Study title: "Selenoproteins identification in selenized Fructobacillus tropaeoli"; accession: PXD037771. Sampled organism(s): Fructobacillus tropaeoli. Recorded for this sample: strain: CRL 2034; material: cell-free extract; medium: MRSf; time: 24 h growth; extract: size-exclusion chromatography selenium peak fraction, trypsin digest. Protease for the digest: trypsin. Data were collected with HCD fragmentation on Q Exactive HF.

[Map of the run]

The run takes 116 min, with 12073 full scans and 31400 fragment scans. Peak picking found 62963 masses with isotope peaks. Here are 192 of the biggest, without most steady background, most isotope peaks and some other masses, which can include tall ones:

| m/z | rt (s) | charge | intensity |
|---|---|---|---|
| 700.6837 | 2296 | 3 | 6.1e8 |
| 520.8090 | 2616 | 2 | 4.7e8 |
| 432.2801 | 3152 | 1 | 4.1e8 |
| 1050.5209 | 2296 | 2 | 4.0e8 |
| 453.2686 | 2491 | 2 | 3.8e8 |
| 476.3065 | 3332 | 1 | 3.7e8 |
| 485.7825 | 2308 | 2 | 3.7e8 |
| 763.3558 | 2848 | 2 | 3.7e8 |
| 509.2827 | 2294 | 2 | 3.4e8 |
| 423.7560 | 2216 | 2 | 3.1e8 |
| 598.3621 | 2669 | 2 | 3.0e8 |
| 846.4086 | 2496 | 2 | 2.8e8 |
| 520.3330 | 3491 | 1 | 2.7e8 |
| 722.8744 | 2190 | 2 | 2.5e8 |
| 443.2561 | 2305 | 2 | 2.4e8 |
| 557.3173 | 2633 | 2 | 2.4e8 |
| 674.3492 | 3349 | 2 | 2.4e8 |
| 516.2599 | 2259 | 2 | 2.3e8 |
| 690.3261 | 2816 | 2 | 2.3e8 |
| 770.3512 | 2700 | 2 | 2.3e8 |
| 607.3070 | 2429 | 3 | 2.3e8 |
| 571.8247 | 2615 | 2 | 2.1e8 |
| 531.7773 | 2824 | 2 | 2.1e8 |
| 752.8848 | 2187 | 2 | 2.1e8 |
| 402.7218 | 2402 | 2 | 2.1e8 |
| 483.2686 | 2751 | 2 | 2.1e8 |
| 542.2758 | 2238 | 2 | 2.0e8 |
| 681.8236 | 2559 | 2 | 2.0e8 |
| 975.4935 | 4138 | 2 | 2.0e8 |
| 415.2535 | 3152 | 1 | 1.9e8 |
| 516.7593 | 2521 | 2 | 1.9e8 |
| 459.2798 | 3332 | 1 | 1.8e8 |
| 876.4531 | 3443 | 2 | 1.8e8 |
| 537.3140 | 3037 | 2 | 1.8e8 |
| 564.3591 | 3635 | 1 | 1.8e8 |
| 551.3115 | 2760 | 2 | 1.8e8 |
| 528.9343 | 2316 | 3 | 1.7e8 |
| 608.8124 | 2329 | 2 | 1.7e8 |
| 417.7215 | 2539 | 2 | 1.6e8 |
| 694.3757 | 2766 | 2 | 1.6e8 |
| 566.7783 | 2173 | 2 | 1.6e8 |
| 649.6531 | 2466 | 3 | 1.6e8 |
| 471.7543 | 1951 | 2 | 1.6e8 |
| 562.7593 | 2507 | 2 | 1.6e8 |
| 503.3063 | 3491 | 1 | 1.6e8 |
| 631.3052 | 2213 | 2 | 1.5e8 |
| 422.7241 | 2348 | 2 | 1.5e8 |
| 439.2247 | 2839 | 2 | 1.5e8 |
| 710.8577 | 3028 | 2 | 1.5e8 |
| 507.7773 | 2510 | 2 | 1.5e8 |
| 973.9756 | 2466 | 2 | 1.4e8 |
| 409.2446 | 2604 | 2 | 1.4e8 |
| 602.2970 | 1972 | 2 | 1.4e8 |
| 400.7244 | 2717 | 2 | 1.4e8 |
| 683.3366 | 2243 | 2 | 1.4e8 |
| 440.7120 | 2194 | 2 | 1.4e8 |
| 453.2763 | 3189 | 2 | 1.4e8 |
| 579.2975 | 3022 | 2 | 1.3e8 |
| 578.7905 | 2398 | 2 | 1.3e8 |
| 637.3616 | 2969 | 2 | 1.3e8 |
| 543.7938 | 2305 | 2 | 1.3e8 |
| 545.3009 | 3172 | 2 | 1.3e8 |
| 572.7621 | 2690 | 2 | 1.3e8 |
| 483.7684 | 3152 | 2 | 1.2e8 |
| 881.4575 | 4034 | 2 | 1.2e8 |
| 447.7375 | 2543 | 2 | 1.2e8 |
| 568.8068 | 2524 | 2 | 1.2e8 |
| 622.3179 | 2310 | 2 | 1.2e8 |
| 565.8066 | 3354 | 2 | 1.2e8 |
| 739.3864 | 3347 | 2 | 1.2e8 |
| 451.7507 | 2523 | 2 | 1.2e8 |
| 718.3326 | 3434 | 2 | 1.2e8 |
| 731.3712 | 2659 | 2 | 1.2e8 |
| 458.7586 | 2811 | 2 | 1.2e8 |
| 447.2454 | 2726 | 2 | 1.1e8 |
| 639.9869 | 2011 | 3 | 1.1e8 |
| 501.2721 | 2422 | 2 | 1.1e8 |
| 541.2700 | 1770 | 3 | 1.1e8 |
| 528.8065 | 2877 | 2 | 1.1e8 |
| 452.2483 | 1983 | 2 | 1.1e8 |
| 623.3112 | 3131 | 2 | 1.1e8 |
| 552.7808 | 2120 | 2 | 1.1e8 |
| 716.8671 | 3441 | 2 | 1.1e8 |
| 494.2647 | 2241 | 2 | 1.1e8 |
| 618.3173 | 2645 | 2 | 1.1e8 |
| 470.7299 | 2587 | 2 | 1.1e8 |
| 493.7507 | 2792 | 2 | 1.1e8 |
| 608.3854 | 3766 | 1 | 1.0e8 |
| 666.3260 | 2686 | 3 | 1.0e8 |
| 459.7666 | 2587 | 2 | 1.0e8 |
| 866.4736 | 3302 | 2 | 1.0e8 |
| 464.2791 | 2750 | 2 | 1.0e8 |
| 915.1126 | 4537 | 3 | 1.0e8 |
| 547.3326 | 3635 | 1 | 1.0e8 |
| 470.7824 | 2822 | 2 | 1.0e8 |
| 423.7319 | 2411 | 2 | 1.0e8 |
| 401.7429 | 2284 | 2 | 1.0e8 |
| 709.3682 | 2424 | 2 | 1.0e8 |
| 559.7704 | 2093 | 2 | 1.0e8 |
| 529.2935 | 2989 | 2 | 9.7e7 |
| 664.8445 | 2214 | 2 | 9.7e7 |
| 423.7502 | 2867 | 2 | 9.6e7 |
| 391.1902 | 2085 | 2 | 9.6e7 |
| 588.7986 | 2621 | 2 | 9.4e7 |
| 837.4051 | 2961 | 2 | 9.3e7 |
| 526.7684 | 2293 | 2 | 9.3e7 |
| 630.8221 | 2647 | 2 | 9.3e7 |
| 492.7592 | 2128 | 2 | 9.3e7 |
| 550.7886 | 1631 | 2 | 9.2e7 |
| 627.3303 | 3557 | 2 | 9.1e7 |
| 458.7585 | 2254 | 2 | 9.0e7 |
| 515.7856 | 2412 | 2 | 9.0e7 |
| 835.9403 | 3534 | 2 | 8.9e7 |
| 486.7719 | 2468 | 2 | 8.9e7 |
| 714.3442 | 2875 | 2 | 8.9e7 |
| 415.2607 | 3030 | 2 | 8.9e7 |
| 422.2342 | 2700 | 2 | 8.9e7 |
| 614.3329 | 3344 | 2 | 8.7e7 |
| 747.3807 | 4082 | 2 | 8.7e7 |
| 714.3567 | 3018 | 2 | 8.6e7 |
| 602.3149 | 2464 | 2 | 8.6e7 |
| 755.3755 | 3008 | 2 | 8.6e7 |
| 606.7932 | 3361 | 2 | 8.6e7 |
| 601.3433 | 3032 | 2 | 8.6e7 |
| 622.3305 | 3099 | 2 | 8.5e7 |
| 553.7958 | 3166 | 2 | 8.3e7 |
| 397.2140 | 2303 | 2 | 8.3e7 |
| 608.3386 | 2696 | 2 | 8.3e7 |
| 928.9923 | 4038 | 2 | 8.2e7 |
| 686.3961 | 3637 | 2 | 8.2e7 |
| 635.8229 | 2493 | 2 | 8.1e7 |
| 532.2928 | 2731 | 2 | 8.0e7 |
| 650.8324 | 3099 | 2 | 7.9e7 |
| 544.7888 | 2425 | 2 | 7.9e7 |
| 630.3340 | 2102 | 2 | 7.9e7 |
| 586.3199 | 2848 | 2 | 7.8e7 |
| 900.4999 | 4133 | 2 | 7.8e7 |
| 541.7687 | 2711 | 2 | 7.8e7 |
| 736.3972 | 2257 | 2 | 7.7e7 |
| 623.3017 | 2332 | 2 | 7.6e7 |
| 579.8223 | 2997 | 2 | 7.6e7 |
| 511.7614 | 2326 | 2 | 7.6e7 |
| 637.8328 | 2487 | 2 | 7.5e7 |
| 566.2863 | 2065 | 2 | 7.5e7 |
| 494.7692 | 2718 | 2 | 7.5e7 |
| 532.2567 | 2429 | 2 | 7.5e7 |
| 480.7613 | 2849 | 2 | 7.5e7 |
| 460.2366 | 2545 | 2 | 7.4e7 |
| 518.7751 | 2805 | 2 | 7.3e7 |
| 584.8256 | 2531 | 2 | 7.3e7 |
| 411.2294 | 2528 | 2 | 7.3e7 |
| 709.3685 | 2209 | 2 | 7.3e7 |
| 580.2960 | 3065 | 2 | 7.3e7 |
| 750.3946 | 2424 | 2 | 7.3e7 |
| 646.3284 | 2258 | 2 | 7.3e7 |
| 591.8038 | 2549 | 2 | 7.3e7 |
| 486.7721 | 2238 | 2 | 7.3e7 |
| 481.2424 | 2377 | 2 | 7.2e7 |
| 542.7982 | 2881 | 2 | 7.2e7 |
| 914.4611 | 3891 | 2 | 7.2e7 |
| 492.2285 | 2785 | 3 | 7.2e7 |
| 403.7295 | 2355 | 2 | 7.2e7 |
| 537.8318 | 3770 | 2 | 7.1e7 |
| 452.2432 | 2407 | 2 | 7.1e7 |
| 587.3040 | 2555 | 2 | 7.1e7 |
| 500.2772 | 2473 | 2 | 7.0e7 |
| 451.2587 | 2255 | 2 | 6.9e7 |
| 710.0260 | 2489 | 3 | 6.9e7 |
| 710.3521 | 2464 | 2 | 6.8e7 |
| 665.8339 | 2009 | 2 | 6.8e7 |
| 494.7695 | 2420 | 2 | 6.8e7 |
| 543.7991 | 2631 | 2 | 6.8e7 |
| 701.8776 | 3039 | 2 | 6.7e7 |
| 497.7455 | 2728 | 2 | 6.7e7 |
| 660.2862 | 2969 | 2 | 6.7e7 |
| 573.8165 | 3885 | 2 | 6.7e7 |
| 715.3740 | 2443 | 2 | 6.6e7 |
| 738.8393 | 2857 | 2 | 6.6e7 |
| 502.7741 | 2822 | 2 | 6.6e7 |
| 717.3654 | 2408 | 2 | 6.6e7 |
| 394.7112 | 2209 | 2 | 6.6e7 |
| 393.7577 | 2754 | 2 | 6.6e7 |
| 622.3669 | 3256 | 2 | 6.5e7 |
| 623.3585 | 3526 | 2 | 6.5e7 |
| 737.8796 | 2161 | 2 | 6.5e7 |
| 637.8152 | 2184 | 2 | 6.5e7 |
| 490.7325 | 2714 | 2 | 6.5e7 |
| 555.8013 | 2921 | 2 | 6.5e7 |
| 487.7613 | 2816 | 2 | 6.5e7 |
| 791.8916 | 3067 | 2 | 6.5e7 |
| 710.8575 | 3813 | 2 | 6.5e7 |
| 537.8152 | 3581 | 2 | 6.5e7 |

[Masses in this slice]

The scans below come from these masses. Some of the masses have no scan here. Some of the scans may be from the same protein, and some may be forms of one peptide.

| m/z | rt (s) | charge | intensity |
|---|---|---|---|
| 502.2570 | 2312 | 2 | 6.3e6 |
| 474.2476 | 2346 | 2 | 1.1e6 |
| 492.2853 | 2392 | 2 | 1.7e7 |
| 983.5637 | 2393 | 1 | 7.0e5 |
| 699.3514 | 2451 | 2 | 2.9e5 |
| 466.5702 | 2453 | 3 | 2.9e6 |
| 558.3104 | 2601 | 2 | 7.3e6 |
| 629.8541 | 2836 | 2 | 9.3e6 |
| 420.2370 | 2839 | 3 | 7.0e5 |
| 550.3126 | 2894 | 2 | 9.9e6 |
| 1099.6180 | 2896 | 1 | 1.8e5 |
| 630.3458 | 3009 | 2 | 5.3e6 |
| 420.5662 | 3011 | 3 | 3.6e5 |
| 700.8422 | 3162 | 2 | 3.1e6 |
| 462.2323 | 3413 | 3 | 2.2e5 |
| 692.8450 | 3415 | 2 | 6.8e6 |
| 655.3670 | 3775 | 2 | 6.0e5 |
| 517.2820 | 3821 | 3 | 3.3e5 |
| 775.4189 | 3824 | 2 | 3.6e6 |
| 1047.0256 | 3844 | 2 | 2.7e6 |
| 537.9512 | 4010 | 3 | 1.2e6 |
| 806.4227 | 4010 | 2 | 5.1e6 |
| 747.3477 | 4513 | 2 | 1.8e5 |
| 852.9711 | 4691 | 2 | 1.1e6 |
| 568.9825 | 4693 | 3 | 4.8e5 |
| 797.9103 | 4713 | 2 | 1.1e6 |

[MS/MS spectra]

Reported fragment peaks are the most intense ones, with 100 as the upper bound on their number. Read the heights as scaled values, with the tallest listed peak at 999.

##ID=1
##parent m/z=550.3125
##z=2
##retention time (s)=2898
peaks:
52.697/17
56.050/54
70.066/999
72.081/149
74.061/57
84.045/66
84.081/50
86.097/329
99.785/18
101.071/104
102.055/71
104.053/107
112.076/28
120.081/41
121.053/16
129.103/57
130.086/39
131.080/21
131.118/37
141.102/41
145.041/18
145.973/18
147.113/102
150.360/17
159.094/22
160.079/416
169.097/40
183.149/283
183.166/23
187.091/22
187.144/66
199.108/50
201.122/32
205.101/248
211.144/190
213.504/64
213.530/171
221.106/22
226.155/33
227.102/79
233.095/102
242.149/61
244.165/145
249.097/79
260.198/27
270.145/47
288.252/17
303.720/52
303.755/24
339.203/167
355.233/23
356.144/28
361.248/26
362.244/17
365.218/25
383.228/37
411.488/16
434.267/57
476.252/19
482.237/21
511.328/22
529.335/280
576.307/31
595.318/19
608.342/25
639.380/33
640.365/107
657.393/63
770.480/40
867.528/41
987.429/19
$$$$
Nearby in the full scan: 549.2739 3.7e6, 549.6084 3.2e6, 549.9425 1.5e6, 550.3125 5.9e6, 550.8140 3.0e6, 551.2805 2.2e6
Candidate peptides:
#1 MTPLQPATLK | 99%
Source protein: Superfamily II DNA and RNA helicase (SrmB) (R53137_KAKDMLNK_01056, A0ABN9YUM9)
Interpreted peaks: Imm-P = 70.066; Imm-T = 74.061; Imm-Q-NH3 = 84.045; Imm-K-NH3 = 84.081; Imm-L/I = 86.097; Imm-Q = 101.071; Imm-M = 104.053; y1-H2O = 129.103; y1-NH3 = 130.086; internal PA-CO = 141.102; y1 = 147.113; internal PA = 169.097; internal PL-CO = 183.149; internal TP = 199.108; a2 = 205.101; internal PL = 211.144; b2 = 233.095; internal LQ = 242.149; y2 = 260.198; internal PAT = 270.145; internal PLQ = 339.203; y3 = 361.248; internal PATL = 383.228; y8++ = 434.267; y5-H2O = 511.328; y5 = 529.335; internal PLQPAT = 608.342; y6-H2O = 639.380; y6-NH3 = 640.365; y6 = 657.393; y7 = 770.480; y8 = 867.528

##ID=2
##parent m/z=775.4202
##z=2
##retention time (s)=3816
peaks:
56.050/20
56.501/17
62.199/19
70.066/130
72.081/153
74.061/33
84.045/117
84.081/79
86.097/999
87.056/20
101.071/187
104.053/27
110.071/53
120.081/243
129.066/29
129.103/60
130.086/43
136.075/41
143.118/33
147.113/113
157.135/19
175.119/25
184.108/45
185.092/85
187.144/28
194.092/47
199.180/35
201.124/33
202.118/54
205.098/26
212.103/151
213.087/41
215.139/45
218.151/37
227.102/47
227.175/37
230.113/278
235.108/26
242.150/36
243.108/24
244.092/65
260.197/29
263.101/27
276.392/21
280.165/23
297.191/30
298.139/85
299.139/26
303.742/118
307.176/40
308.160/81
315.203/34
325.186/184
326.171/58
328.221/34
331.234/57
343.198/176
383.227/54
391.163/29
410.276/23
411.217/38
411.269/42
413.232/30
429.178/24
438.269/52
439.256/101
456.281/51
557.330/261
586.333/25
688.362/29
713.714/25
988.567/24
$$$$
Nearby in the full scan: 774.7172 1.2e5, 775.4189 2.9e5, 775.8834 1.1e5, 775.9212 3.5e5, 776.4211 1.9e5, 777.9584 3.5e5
Candidate peptides:
#1 QTLLFSATMPEAIK | 99%
Source protein: Superfamily II DNA and RNA helicase (SrmB) (R53137_KAKDMLNK_01056, A0ABN9YUM9)
Interpreted peaks: Imm-P = 70.066; Imm-T = 74.061; Imm-E-H2O = 84.045; Imm-K-NH3 = 84.081; Imm-L/I = 86.097; a1 = 101.071; Imm-M = 104.053; Imm-F = 120.081; y1-H2O = 129.103; y1-NH3 = 130.086; y1 = 147.113; internal TL-CO = 187.144; internal LL-CO = 199.180; a2 = 202.118; b2-H2O = 212.103; b2-NH3 = 213.087; internal TL = 215.139; internal PE = 227.102; internal LL = 227.175; b2 = 230.113; internal FS = 235.108; y2 = 260.197; internal PEA = 298.139; a3 = 315.203; b3-H2O = 325.186; b3-NH3 = 326.171; internal TLL = 328.221; y3 = 331.234; b3 = 343.198; internal SATM = 391.163; internal MPEA = 429.178; b4-H2O = 438.269; b4-NH3 = 439.256; b4 = 456.281; y5 = 557.330

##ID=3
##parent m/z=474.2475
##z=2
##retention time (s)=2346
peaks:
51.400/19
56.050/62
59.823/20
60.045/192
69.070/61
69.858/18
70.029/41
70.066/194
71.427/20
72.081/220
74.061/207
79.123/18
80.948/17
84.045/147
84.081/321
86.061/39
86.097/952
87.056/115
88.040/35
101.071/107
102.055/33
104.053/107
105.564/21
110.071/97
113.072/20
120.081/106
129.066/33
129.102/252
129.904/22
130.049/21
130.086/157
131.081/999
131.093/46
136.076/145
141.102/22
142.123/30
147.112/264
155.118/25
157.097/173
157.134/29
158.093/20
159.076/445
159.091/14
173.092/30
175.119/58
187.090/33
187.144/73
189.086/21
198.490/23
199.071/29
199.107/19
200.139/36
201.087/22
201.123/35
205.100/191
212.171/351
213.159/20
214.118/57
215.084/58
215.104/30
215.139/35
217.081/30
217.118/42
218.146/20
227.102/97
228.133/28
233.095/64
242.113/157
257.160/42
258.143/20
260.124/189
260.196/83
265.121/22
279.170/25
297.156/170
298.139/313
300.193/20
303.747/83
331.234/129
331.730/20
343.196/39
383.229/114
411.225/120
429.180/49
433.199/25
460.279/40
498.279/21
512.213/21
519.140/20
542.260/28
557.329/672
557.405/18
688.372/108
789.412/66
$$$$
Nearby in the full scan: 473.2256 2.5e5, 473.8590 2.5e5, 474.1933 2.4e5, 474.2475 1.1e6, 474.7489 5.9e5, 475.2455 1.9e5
Relative to scan 2, this peptide measures about 602.35 Da lighter. Recurring here: that scan's y1, y2, y3 and y5.
Candidate peptides:
#1 SATMPEAIK | 99%
Source protein: Superfamily II DNA and RNA helicase (SrmB) (R53137_KAKDMLNK_01056, A0ABN9YUM9)
Interpreted peaks: a1 = 60.045; Imm-P = 70.066; Imm-T = 74.061; Imm-E-H2O = 84.045; Imm-K-NH3 = 84.081; Imm-L/I = 86.097; Imm-E = 102.055; Imm-M = 104.053; y1-H2O = 129.102; y1-NH3 = 130.086; a2 = 131.081; y1 = 147.112; b2 = 159.076; internal AT = 173.092; internal PE-CO = 199.107; internal EA = 201.087; internal TM-CO = 205.100; internal TM-H2O = 215.084; internal PE = 227.102; internal TM = 233.095; b3-H2O = 242.113; b3 = 260.124; y2 = 260.196; y5++ = 279.170; internal PEA = 298.139; y3 = 331.234; internal PEAI = 411.225; internal MPEA = 429.180; y4 = 460.279; y5 = 557.329; y6 = 688.372; y7 = 789.412

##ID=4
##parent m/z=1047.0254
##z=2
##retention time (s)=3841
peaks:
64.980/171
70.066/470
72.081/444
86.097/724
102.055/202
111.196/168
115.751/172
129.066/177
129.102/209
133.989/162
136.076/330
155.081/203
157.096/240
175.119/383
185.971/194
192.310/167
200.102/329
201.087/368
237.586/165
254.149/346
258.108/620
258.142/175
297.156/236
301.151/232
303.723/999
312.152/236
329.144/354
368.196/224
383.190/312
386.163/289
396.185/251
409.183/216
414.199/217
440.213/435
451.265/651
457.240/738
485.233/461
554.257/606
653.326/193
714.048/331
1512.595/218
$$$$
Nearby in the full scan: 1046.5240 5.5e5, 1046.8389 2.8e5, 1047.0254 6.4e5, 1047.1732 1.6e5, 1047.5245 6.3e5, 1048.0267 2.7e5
Candidate peptides:
#1 AGAEGVSVTLVAPNEMDYLR at M+1 | 70%
Source protein: Superfamily II DNA and RNA helicase (SrmB) (R53137_KAKDMLNK_01056, A0ABN9YUM9), if the peptide is right
Interpreted peaks: Imm-P = 70.066; Imm-V = 72.081; Imm-L/I = 86.097; Imm-E = 102.055; b2 = 129.066; Imm-Y = 136.076; y1 = 175.119; b3 = 200.102; internal GAE = 258.108; a4 = 301.151; b4 = 329.144; b5 = 386.163; y3 = 451.265; a6 = 457.240; b6 = 485.233; b7-H2O = 554.257; b8-H2O = 653.326

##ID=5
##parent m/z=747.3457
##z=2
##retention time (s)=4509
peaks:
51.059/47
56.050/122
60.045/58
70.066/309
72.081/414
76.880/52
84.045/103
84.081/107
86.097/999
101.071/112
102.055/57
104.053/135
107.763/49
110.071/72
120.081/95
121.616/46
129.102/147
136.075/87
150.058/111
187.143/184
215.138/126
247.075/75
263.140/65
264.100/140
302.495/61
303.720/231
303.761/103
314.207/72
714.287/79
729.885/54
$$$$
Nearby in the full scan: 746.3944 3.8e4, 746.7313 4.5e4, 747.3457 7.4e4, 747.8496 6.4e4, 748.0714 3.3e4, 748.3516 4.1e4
Candidate peptides:
#1 TLVLDEADEMLNM | 70%
Source protein: Superfamily II DNA and RNA helicase (SrmB) (R53137_KAKDMLNK_01056, A0ABN9YUM9), if the peptide is right
Interpreted peaks: Imm-V = 72.081; Imm-E-H2O = 84.045; Imm-L/I = 86.097; Imm-E = 102.055; Imm-M = 104.053; y1 = 150.058; a2 = 187.143; b2 = 215.138; y2-NH3 = 247.075; y2 = 264.100; b3 = 314.207

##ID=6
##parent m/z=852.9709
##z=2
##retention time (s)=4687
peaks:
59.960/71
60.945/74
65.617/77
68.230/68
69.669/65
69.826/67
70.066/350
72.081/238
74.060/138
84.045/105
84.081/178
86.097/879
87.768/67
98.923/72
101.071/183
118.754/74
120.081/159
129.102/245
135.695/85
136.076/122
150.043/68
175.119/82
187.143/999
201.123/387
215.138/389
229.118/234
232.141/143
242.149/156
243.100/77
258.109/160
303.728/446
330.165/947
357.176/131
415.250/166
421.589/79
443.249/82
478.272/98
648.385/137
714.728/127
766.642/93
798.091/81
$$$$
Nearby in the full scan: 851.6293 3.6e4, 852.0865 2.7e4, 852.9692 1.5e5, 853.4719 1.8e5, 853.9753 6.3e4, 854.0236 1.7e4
Candidate peptides:
#1 TIDIQEPFLGIVFGR | 99%
Source protein: Superfamily II DNA and RNA helicase (SrmB) (R53137_KAKDMLNK_01056, A0ABN9YUM9)
Interpreted peaks: Imm-P = 70.066; Imm-V = 72.081; a1 = 74.060; Imm-E-H2O = 84.045; Imm-L/I = 86.097; Imm-Q = 101.071; Imm-F = 120.081; y1 = 175.119; a2 = 187.143; internal ID-CO = 201.123; b2 = 215.138; internal ID = 229.118; y2 = 232.141; internal IQ = 242.149; internal QE = 258.109; b3 = 330.165; internal DIQ = 357.176; b4 = 443.249; y4 = 478.272; y6 = 648.385

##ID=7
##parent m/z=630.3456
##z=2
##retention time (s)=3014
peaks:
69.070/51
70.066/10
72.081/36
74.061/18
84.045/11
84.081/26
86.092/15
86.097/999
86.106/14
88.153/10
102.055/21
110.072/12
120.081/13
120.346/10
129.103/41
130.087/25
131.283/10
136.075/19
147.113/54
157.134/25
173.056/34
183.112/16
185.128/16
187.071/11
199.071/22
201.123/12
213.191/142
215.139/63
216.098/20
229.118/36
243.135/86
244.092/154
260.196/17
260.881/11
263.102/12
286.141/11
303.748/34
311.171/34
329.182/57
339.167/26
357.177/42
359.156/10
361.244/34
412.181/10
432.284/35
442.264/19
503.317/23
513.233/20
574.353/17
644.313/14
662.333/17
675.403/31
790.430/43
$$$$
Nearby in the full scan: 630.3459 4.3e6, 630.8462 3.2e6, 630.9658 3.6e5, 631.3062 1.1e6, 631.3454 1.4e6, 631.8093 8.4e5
Candidate peptides:
#1 IN[+0.9840]GAIDTAAATIK | 98%
Source protein: Superfamily II DNA and RNA helicase (SrmB) (R53137_KAKDMLNK_01056, A0ABN9YUM9)
Interpreted peaks: Imm-T = 74.061; Imm-K-NH3 = 84.081; Imm-L/I = 86.097; y1-H2O = 129.103; y1-NH3 = 130.087; y1 = 147.113; internal AI-CO = 157.134; internal N[+0.9840]G = 173.056; internal AI = 185.128; a2 = 201.123; internal TI = 215.139; b2 = 229.118; internal N[+0.9840]GA = 244.092; y2 = 260.196; b3 = 286.141; a4 = 329.182; b4-H2O = 339.167; b4 = 357.177; internal DTAA = 359.156; y3 = 361.244; y4 = 432.284; y5 = 503.317; y6 = 574.353; y7 = 675.403; y8 = 790.430

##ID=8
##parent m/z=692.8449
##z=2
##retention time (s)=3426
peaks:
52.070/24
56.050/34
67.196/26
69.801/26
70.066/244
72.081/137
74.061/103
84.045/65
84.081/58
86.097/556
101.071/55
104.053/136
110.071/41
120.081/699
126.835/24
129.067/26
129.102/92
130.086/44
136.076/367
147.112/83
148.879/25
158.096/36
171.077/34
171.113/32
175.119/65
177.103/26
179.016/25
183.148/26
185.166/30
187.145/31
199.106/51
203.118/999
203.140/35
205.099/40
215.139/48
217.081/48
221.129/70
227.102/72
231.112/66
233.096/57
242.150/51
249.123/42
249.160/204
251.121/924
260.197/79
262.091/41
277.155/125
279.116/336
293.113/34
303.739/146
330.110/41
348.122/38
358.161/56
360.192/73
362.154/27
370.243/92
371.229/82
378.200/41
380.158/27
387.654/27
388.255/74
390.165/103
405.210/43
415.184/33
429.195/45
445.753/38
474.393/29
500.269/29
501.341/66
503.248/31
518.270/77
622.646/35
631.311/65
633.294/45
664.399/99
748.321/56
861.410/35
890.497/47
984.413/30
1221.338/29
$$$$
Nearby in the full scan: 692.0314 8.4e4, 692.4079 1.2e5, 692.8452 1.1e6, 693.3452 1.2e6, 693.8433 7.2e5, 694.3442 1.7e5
Candidate peptides:
#1 FMTDPEYIQIK | 99%
Source protein: Superfamily II DNA and RNA helicase (SrmB) (R53137_KAKDMLNK_01056, A0ABN9YUM9)
Interpreted peaks: Imm-P = 70.066; Imm-T = 74.061; Imm-E-H2O = 84.045; Imm-K-NH3 = 84.081; Imm-L/I = 86.097; Imm-Q = 101.071; Imm-M = 104.053; Imm-F = 120.081; y1-H2O = 129.102; y1-NH3 = 130.086; Imm-Y = 136.076; y1 = 147.112; internal PE-CO = 199.106; internal MT-CO = 205.099; internal TD = 217.081; internal PE = 227.102; internal MT = 233.096; internal IQ = 242.150; internal YI-CO = 249.160; a2 = 251.121; y2 = 260.197; internal YI = 277.155; b2 = 279.116; internal EY = 293.113; internal MTD-H2O = 330.110; internal MTD = 348.122; b3-H2O = 362.154; y3-H2O = 370.243; y3-NH3 = 371.229; y3 = 388.255; internal PEY = 390.165; internal YIQ = 405.210; y7++ = 445.753; y4 = 501.341; internal PEYI = 503.248; internal PEYIQ = 631.311; y5 = 664.399; y7 = 890.497

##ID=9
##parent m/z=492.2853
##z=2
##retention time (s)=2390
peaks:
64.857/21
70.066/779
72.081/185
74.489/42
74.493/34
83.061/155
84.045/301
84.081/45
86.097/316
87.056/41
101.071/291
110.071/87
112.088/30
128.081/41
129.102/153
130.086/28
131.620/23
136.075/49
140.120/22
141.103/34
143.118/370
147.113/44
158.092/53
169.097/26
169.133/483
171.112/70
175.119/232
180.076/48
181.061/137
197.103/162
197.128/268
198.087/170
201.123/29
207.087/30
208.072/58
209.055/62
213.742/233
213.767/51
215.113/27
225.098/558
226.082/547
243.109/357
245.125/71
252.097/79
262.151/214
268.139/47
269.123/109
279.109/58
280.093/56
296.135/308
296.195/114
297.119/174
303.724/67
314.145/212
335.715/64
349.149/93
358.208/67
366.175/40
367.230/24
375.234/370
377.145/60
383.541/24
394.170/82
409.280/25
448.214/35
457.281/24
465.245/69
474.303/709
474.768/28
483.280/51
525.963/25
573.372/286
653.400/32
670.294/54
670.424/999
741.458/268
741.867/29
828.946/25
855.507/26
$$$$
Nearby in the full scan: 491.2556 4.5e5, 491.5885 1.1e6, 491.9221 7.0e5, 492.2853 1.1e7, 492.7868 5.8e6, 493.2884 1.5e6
Candidate peptides:
#1 QNAPVVLSR | 99%
Source protein: Superfamily II DNA and RNA helicase (SrmB) (R53137_KAKDMLNK_01056, A0ABN9YUM9)
Interpreted peaks: Imm-P = 70.066; Imm-V = 72.081; Imm-Q-NH3 = 84.045; Imm-L/I = 86.097; Imm-N = 87.056; a1 = 101.071; Imm-R-NH3 = 112.088; internal AP-CO = 141.103; y1-NH3 = 158.092; internal AP = 169.097; internal PV-CO = 169.133; y1 = 175.119; internal PV = 197.128; internal LS = 201.123; a2 = 215.113; b2-H2O = 225.098; b2-NH3 = 226.082; b2 = 243.109; y2-NH3 = 245.125; y2 = 262.151; b3-H2O = 296.135; internal PVV = 296.195; b3-NH3 = 297.119; b3 = 314.145; y6++ = 335.715; y3-NH3 = 358.208; y3 = 375.234; b4-NH3 = 394.170; internal PVVL = 409.280; y4-NH3 = 457.281; y4 = 474.303; precursor-H2O++ = 483.280; y5 = 573.372; y6-NH3 = 653.400; y6 = 670.424; y7 = 741.458; y8 = 855.507

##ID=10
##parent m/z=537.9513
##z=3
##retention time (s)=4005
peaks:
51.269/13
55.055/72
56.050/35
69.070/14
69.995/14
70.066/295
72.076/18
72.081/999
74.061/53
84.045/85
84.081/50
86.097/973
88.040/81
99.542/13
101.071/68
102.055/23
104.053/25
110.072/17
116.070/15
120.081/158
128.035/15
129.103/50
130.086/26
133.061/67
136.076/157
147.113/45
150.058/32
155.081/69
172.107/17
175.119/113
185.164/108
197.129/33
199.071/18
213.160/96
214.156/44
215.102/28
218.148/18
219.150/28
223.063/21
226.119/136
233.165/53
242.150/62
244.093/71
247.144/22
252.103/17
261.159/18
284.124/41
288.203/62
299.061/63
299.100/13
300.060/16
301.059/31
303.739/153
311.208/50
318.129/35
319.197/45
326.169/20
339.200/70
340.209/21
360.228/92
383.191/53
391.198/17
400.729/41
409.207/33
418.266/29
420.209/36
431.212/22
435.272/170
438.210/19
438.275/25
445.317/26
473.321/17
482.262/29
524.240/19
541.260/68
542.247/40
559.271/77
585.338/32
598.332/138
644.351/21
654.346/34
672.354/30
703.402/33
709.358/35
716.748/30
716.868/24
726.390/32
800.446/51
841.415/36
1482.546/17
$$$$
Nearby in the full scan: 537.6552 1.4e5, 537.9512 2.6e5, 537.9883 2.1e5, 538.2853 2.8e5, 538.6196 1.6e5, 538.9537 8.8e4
Candidate peptides:
#1 QLTTDLVDQYFIR | 99%
Source protein: Superfamily II DNA and RNA helicase (SrmB) (R53137_KAKDMLNK_01056, A0ABN9YUM9)
Interpreted peaks: Imm-V = 72.081; Imm-T = 74.061; Imm-Q-NH3 = 84.045; Imm-L/I = 86.097; Imm-D = 88.040; a1 = 101.071; Imm-F = 120.081; Imm-Y = 136.076; y1 = 175.119; internal LV-CO = 185.164; internal LV = 213.160; a2 = 214.156; internal VD = 215.102; internal FI-CO = 233.165; b2 = 242.150; internal DQ = 244.093; internal FI = 261.159; y2 = 288.203; internal TTD = 318.129; b3-NH3 = 326.169; internal LTTD = 431.212; y3 = 435.272; b5-H2O = 541.260; b5-NH3 = 542.247; b5 = 559.271; y4 = 598.332; b6-H2O = 654.346; b6 = 672.354; y5-NH3 = 709.358; y5 = 726.390; y6 = 841.415

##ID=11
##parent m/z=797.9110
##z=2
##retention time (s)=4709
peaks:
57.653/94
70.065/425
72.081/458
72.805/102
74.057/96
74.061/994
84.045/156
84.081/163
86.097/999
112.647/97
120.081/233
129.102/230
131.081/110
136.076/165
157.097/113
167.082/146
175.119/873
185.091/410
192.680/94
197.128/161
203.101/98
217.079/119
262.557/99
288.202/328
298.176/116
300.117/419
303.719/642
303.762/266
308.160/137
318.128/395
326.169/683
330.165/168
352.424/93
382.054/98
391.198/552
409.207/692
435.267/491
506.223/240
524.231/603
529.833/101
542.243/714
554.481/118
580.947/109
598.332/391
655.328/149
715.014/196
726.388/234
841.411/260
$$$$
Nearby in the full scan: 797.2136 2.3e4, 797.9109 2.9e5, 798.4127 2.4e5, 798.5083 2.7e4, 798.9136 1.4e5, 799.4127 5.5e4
Relative to scan 10, the neutral mass is about 17.02 Da lighter. Recurring here: that scan's y1, y2, y3, y4, y5 and y6. Moved by the same mass: that scan's b5 to 542.243, b6 to 655.328.
Candidate peptides:
#1 [-17.0265]-QLTTDLVDQYFIR | 99%
Source protein: Superfamily II DNA and RNA helicase (SrmB) (R53137_KAKDMLNK_01056, A0ABN9YUM9)
Interpreted peaks: Imm-V = 72.081; Imm-T = 74.061; a1 = 84.045; Imm-L/I = 86.097; Imm-F = 120.081; Imm-Y = 136.076; y1 = 175.119; internal TT-H2O = 185.091; a2 = 197.128; internal TT = 203.101; internal TD = 217.079; y2 = 288.202; a3 = 298.176; internal TTD-H2O = 300.117; b3-H2O = 308.160; internal TTD = 318.128; b3 = 326.169; internal TDL = 330.165; b4-H2O = 409.207; y3 = 435.267; internal VDQY = 506.223; b5-H2O = 524.231; b5 = 542.243; y4 = 598.332; b6 = 655.328; y5 = 726.388; y6 = 841.411

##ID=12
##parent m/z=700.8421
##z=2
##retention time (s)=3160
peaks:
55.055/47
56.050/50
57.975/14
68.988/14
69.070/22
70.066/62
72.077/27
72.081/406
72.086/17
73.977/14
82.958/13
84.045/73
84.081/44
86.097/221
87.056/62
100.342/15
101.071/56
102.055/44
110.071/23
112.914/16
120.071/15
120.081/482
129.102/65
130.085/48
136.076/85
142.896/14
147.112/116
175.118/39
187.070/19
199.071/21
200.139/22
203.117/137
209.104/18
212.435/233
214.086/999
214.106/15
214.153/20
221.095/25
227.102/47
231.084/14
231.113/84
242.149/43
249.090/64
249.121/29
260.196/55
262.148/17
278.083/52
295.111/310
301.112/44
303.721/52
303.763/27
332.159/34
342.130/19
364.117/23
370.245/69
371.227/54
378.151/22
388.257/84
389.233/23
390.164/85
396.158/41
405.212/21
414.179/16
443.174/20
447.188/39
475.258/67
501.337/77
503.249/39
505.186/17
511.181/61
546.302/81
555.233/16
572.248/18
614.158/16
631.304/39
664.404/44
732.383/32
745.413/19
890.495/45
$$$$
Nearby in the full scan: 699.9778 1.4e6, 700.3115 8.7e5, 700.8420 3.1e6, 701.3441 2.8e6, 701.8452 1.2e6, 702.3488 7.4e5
Relative to scan 8, this peptide measures about 15.99 Da heavier. Recurring here: that scan's y1, y2, y3, y4, y5 and y7. Shifted by that mass: scan 8's b2 to 295.111.
Candidate peptides:
#1 FM[+15.9949]TDPEYIQIK | 99%
Source protein: Superfamily II DNA and RNA helicase (SrmB) (R53137_KAKDMLNK_01056, A0ABN9YUM9)
Interpreted peaks: Imm-P = 70.066; Imm-E-H2O = 84.045; Imm-K-NH3 = 84.081; Imm-L/I = 86.097; Imm-Q = 101.071; Imm-E = 102.055; Imm-F = 120.081; y1-H2O = 129.102; y1-NH3 = 130.085; Imm-Y = 136.076; y1 = 147.112; b2-CH4SO = 231.113; y2 = 260.196; b2 = 295.111; b3-CH4SO = 332.159; internal DPE = 342.130; internal M[+15.9949]TD = 364.117; y3-H2O = 370.245; y3-NH3 = 371.227; b3-H2O = 378.151; y3 = 388.257; internal PEY = 390.164; b3 = 396.158; internal YIQ = 405.212; internal TDPE = 443.174; b4-CH4SO = 447.188; y4 = 501.337; internal PEYI = 503.249; b4 = 511.181; internal PEYIQ = 631.304; y5 = 664.404; y7 = 890.495

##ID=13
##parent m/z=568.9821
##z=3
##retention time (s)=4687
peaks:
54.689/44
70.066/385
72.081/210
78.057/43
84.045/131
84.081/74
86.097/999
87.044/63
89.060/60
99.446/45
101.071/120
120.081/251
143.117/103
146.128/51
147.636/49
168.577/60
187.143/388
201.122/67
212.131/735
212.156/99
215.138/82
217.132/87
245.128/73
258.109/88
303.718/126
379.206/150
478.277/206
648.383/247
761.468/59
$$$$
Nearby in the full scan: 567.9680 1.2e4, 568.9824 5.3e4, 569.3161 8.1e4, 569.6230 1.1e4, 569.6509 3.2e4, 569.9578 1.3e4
The same neutral mass as scan 6, in a different charge state and at about the same time. Shared peaks include scan 6's b2, y4 and y6.
Candidate peptides:
#1 TIDIQEPFLGIVFGR | 90%
Source protein: Superfamily II DNA and RNA helicase (SrmB) (R53137_KAKDMLNK_01056, A0ABN9YUM9)
Interpreted peaks: Imm-P = 70.066; Imm-V = 72.081; Imm-E-H2O = 84.045; Imm-L/I = 86.097; Imm-Q = 101.071; Imm-F = 120.081; a2 = 187.143; b2 = 215.138; internal PF-CO = 217.132; internal PF = 245.128; internal QE = 258.109; y3 = 379.206; y4 = 478.277; y6 = 648.383; y7 = 761.468

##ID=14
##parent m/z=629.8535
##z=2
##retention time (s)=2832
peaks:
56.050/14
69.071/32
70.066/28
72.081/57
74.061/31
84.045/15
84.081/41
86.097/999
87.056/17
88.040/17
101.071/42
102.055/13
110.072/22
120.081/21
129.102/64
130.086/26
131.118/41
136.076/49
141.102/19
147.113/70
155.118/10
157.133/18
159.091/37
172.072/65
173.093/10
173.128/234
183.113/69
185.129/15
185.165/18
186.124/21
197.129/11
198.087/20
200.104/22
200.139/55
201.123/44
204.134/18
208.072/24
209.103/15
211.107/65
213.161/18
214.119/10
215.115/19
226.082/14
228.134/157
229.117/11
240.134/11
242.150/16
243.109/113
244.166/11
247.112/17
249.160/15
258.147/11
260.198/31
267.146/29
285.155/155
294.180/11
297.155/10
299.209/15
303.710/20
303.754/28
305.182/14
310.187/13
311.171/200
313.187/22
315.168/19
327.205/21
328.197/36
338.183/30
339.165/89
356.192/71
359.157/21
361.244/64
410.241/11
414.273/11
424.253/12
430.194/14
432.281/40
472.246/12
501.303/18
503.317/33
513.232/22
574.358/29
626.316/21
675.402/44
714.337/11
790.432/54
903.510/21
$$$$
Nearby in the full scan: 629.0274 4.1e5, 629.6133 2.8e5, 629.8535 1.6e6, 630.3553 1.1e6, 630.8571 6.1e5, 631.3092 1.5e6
Against scan 7, this peptide measures about 0.98 Da lighter. Shared peaks include scan 7's y1, y2, y3, y4, y5, y6, y7 and y8. Shifted by that mass: that scan's b2 to 228.134, b3 to 285.155, b4 to 356.192.
Candidate peptides:
#1 INGAIDTAAATIK | 99%
Source protein: Superfamily II DNA and RNA helicase (SrmB) (R53137_KAKDMLNK_01056, A0ABN9YUM9)
Interpreted peaks: Imm-T = 74.061; Imm-K-NH3 = 84.081; Imm-L/I = 86.097; Imm-N = 87.056; Imm-D = 88.040; y1-H2O = 129.102; y1-NH3 = 130.086; y1 = 147.113; internal AI-CO = 157.133; internal NG = 172.072; internal TA = 173.093; internal AI = 185.129; a2 = 200.139; internal ID-CO = 201.123; b2-NH3 = 211.107; internal AAA = 214.119; b2 = 228.134; internal ID = 229.117; internal GAI = 242.150; internal NGA = 243.109; y2 = 260.198; b3-H2O = 267.146; b3 = 285.155; internal TAAA = 315.168; a4 = 328.197; b4-H2O = 338.183; b4-NH3 = 339.165; b4 = 356.192; internal DTAA = 359.157; y3 = 361.244; y4-H2O = 414.273; y4 = 432.281; y5 = 503.317; y6 = 574.358; y7 = 675.402; y8 = 790.432; y9 = 903.510

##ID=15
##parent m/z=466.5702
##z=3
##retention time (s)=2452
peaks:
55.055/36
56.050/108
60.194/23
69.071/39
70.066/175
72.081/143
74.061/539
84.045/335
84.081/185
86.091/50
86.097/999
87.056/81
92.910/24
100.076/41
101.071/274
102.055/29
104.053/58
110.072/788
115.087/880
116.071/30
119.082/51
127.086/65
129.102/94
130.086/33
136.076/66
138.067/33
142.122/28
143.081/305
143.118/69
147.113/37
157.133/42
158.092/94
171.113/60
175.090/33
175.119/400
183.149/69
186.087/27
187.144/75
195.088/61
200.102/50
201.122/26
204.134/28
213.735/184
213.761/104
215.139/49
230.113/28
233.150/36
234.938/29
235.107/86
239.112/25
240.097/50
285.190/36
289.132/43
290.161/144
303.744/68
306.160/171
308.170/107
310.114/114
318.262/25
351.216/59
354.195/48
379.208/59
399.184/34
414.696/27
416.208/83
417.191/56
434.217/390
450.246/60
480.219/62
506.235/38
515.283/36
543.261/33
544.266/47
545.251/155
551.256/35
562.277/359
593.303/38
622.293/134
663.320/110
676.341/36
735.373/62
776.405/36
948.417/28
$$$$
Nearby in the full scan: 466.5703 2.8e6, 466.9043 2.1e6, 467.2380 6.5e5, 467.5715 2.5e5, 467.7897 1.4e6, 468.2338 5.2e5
Candidate peptides:
#1 AAGLHGDLTQQMR | 99%
Source protein: Superfamily II DNA and RNA helicase (SrmB) (R53137_KAKDMLNK_01056, A0ABN9YUM9)
Interpreted peaks: Imm-T = 74.061; Imm-Q-NH3 = 84.045; Imm-L/I = 86.097; Imm-Q = 101.071; Imm-M = 104.053; Imm-H = 110.072; a2 = 115.087; b2 = 143.081; internal GL-CO = 143.118; y1-NH3 = 158.092; internal GL = 171.113; y1 = 175.119; internal LT-CO = 187.144; internal HG = 195.088; b3 = 200.102; internal LT = 215.139; internal TQ = 230.113; y2-NH3 = 289.132; y2 = 306.160; internal GLH = 308.170; internal HGD = 310.114; internal AGLH = 379.208; y3-H2O = 416.208; y3-NH3 = 417.191; y3 = 434.217; b5 = 450.246; y9++ = 543.261; y4-H2O = 544.266; y4-NH3 = 545.251; y4 = 562.277; b7 = 622.293; y5 = 663.320; b8 = 735.373; y6 = 776.405

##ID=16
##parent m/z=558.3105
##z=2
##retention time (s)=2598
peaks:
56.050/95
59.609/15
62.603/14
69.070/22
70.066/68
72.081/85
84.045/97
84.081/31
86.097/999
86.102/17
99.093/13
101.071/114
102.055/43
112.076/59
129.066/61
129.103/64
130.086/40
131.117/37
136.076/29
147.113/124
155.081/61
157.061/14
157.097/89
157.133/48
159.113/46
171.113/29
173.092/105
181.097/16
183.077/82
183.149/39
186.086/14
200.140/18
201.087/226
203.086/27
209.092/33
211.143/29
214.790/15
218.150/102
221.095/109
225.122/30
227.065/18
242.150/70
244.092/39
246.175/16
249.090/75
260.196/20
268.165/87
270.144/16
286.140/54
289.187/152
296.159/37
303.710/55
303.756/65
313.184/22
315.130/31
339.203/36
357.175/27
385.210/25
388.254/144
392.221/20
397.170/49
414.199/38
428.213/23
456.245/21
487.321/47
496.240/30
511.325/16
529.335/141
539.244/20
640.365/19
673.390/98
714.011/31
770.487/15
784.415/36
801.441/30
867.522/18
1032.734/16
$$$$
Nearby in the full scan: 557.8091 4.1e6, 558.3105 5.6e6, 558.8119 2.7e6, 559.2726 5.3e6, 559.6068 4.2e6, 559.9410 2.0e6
Against scan 1, the neutral mass is about 16.00 Da heavier. Recurring here: scan 1's y1, y2, y5, y7 and y8. Moved by the same mass: scan 1's b2 to 249.090.
Candidate peptides:
#1 M[+15.9949]TPLQPATLK | 99%
Source protein: Superfamily II DNA and RNA helicase (SrmB) (R53137_KAKDMLNK_01056, A0ABN9YUM9)
Interpreted peaks: Imm-P = 70.066; Imm-Q-NH3 = 84.045; Imm-K-NH3 = 84.081; Imm-L/I = 86.097; Imm-Q = 101.071; y1-H2O = 129.103; y1-NH3 = 130.086; y1 = 147.113; a2 = 221.095; b2 = 249.090; y2 = 260.196; internal PAT = 270.144; internal PLQ = 339.203; y5-H2O = 511.325; y5 = 529.335; y6-NH3 = 640.365; y7 = 770.487; y8 = 867.522

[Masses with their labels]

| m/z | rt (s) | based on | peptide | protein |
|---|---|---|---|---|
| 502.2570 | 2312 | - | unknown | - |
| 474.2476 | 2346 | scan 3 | SATMPEAIK | Superfamily II DNA and RNA helicase (SrmB) (A0ABN9YUM9) |
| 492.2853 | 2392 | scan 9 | QNAPVVLSR | Superfamily II DNA and RNA helicase (SrmB) (A0ABN9YUM9) |
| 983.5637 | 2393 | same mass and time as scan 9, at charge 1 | QNAPVVLSR | Superfamily II DNA and RNA helicase (SrmB) (A0ABN9YUM9) |
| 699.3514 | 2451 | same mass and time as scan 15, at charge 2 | AAGLHGDLTQQMR | Superfamily II DNA and RNA helicase (SrmB) (A0ABN9YUM9) |
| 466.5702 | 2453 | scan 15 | AAGLHGDLTQQMR | Superfamily II DNA and RNA helicase (SrmB) (A0ABN9YUM9) |
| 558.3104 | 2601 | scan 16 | M[+15.9949]TPLQPATLK | Superfamily II DNA and RNA helicase (SrmB) (A0ABN9YUM9) |
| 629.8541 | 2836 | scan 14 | INGAIDTAAATIK | Superfamily II DNA and RNA helicase (SrmB) (A0ABN9YUM9) |
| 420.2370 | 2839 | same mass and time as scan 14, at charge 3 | INGAIDTAAATIK | Superfamily II DNA and RNA helicase (SrmB) (A0ABN9YUM9) |
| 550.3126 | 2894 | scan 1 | MTPLQPATLK | Superfamily II DNA and RNA helicase (SrmB) (A0ABN9YUM9) |
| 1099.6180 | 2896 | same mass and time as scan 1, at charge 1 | MTPLQPATLK | Superfamily II DNA and RNA helicase (SrmB) (A0ABN9YUM9) |
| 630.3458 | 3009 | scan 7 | IN[+0.9840]GAIDTAAATIK | Superfamily II DNA and RNA helicase (SrmB) (A0ABN9YUM9) |
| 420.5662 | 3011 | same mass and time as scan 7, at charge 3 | IN[+0.9840]GAIDTAAATIK | Superfamily II DNA and RNA helicase (SrmB) (A0ABN9YUM9) |
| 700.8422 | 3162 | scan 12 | FM[+15.9949]TDPEYIQIK | Superfamily II DNA and RNA helicase (SrmB) (A0ABN9YUM9) |
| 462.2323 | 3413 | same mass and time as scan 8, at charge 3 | FMTDPEYIQIK | Superfamily II DNA and RNA helicase (SrmB) (A0ABN9YUM9) |
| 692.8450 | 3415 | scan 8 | FMTDPEYIQIK | Superfamily II DNA and RNA helicase (SrmB) (A0ABN9YUM9) |
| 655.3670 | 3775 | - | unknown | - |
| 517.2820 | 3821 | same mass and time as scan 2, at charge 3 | QTLLFSATMPEAIK | Superfamily II DNA and RNA helicase (SrmB) (A0ABN9YUM9) |
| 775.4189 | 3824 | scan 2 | QTLLFSATMPEAIK | Superfamily II DNA and RNA helicase (SrmB) (A0ABN9YUM9) |
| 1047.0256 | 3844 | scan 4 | AGAEGVSVTLVAPNEMDYLR at M+1 (uncertain) | Superfamily II DNA and RNA helicase (SrmB) (A0ABN9YUM9), if the peptide is right |
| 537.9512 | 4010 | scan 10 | QLTTDLVDQYFIR | Superfamily II DNA and RNA helicase (SrmB) (A0ABN9YUM9) |
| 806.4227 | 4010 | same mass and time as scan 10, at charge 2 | QLTTDLVDQYFIR | Superfamily II DNA and RNA helicase (SrmB) (A0ABN9YUM9) |
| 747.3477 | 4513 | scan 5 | TLVLDEADEMLNM (uncertain) | Superfamily II DNA and RNA helicase (SrmB) (A0ABN9YUM9), if the peptide is right |
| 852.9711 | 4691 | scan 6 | TIDIQEPFLGIVFGR | Superfamily II DNA and RNA helicase (SrmB) (A0ABN9YUM9) |
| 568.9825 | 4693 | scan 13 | TIDIQEPFLGIVFGR | Superfamily II DNA and RNA helicase (SrmB) (A0ABN9YUM9) |
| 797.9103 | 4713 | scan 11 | [-17.0265]-QLTTDLVDQYFIR | Superfamily II DNA and RNA helicase (SrmB) (A0ABN9YUM9) |

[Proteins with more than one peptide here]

- Scans 1, 2, 3, 6, 7, 8, 9, 10, 11, 12, 13, 14, 15 and 16: 9 peptides of Superfamily II DNA and RNA helicase (SrmB) (R53137_KAKDMLNK_01056, A0ABN9YUM9). These scans cover residues 176-189, 195-205, 208-220, 233-247, 266-278, 362-371, 378-390 and 427-435 of its 520 residues. Scans 4 and 5 may belong here too.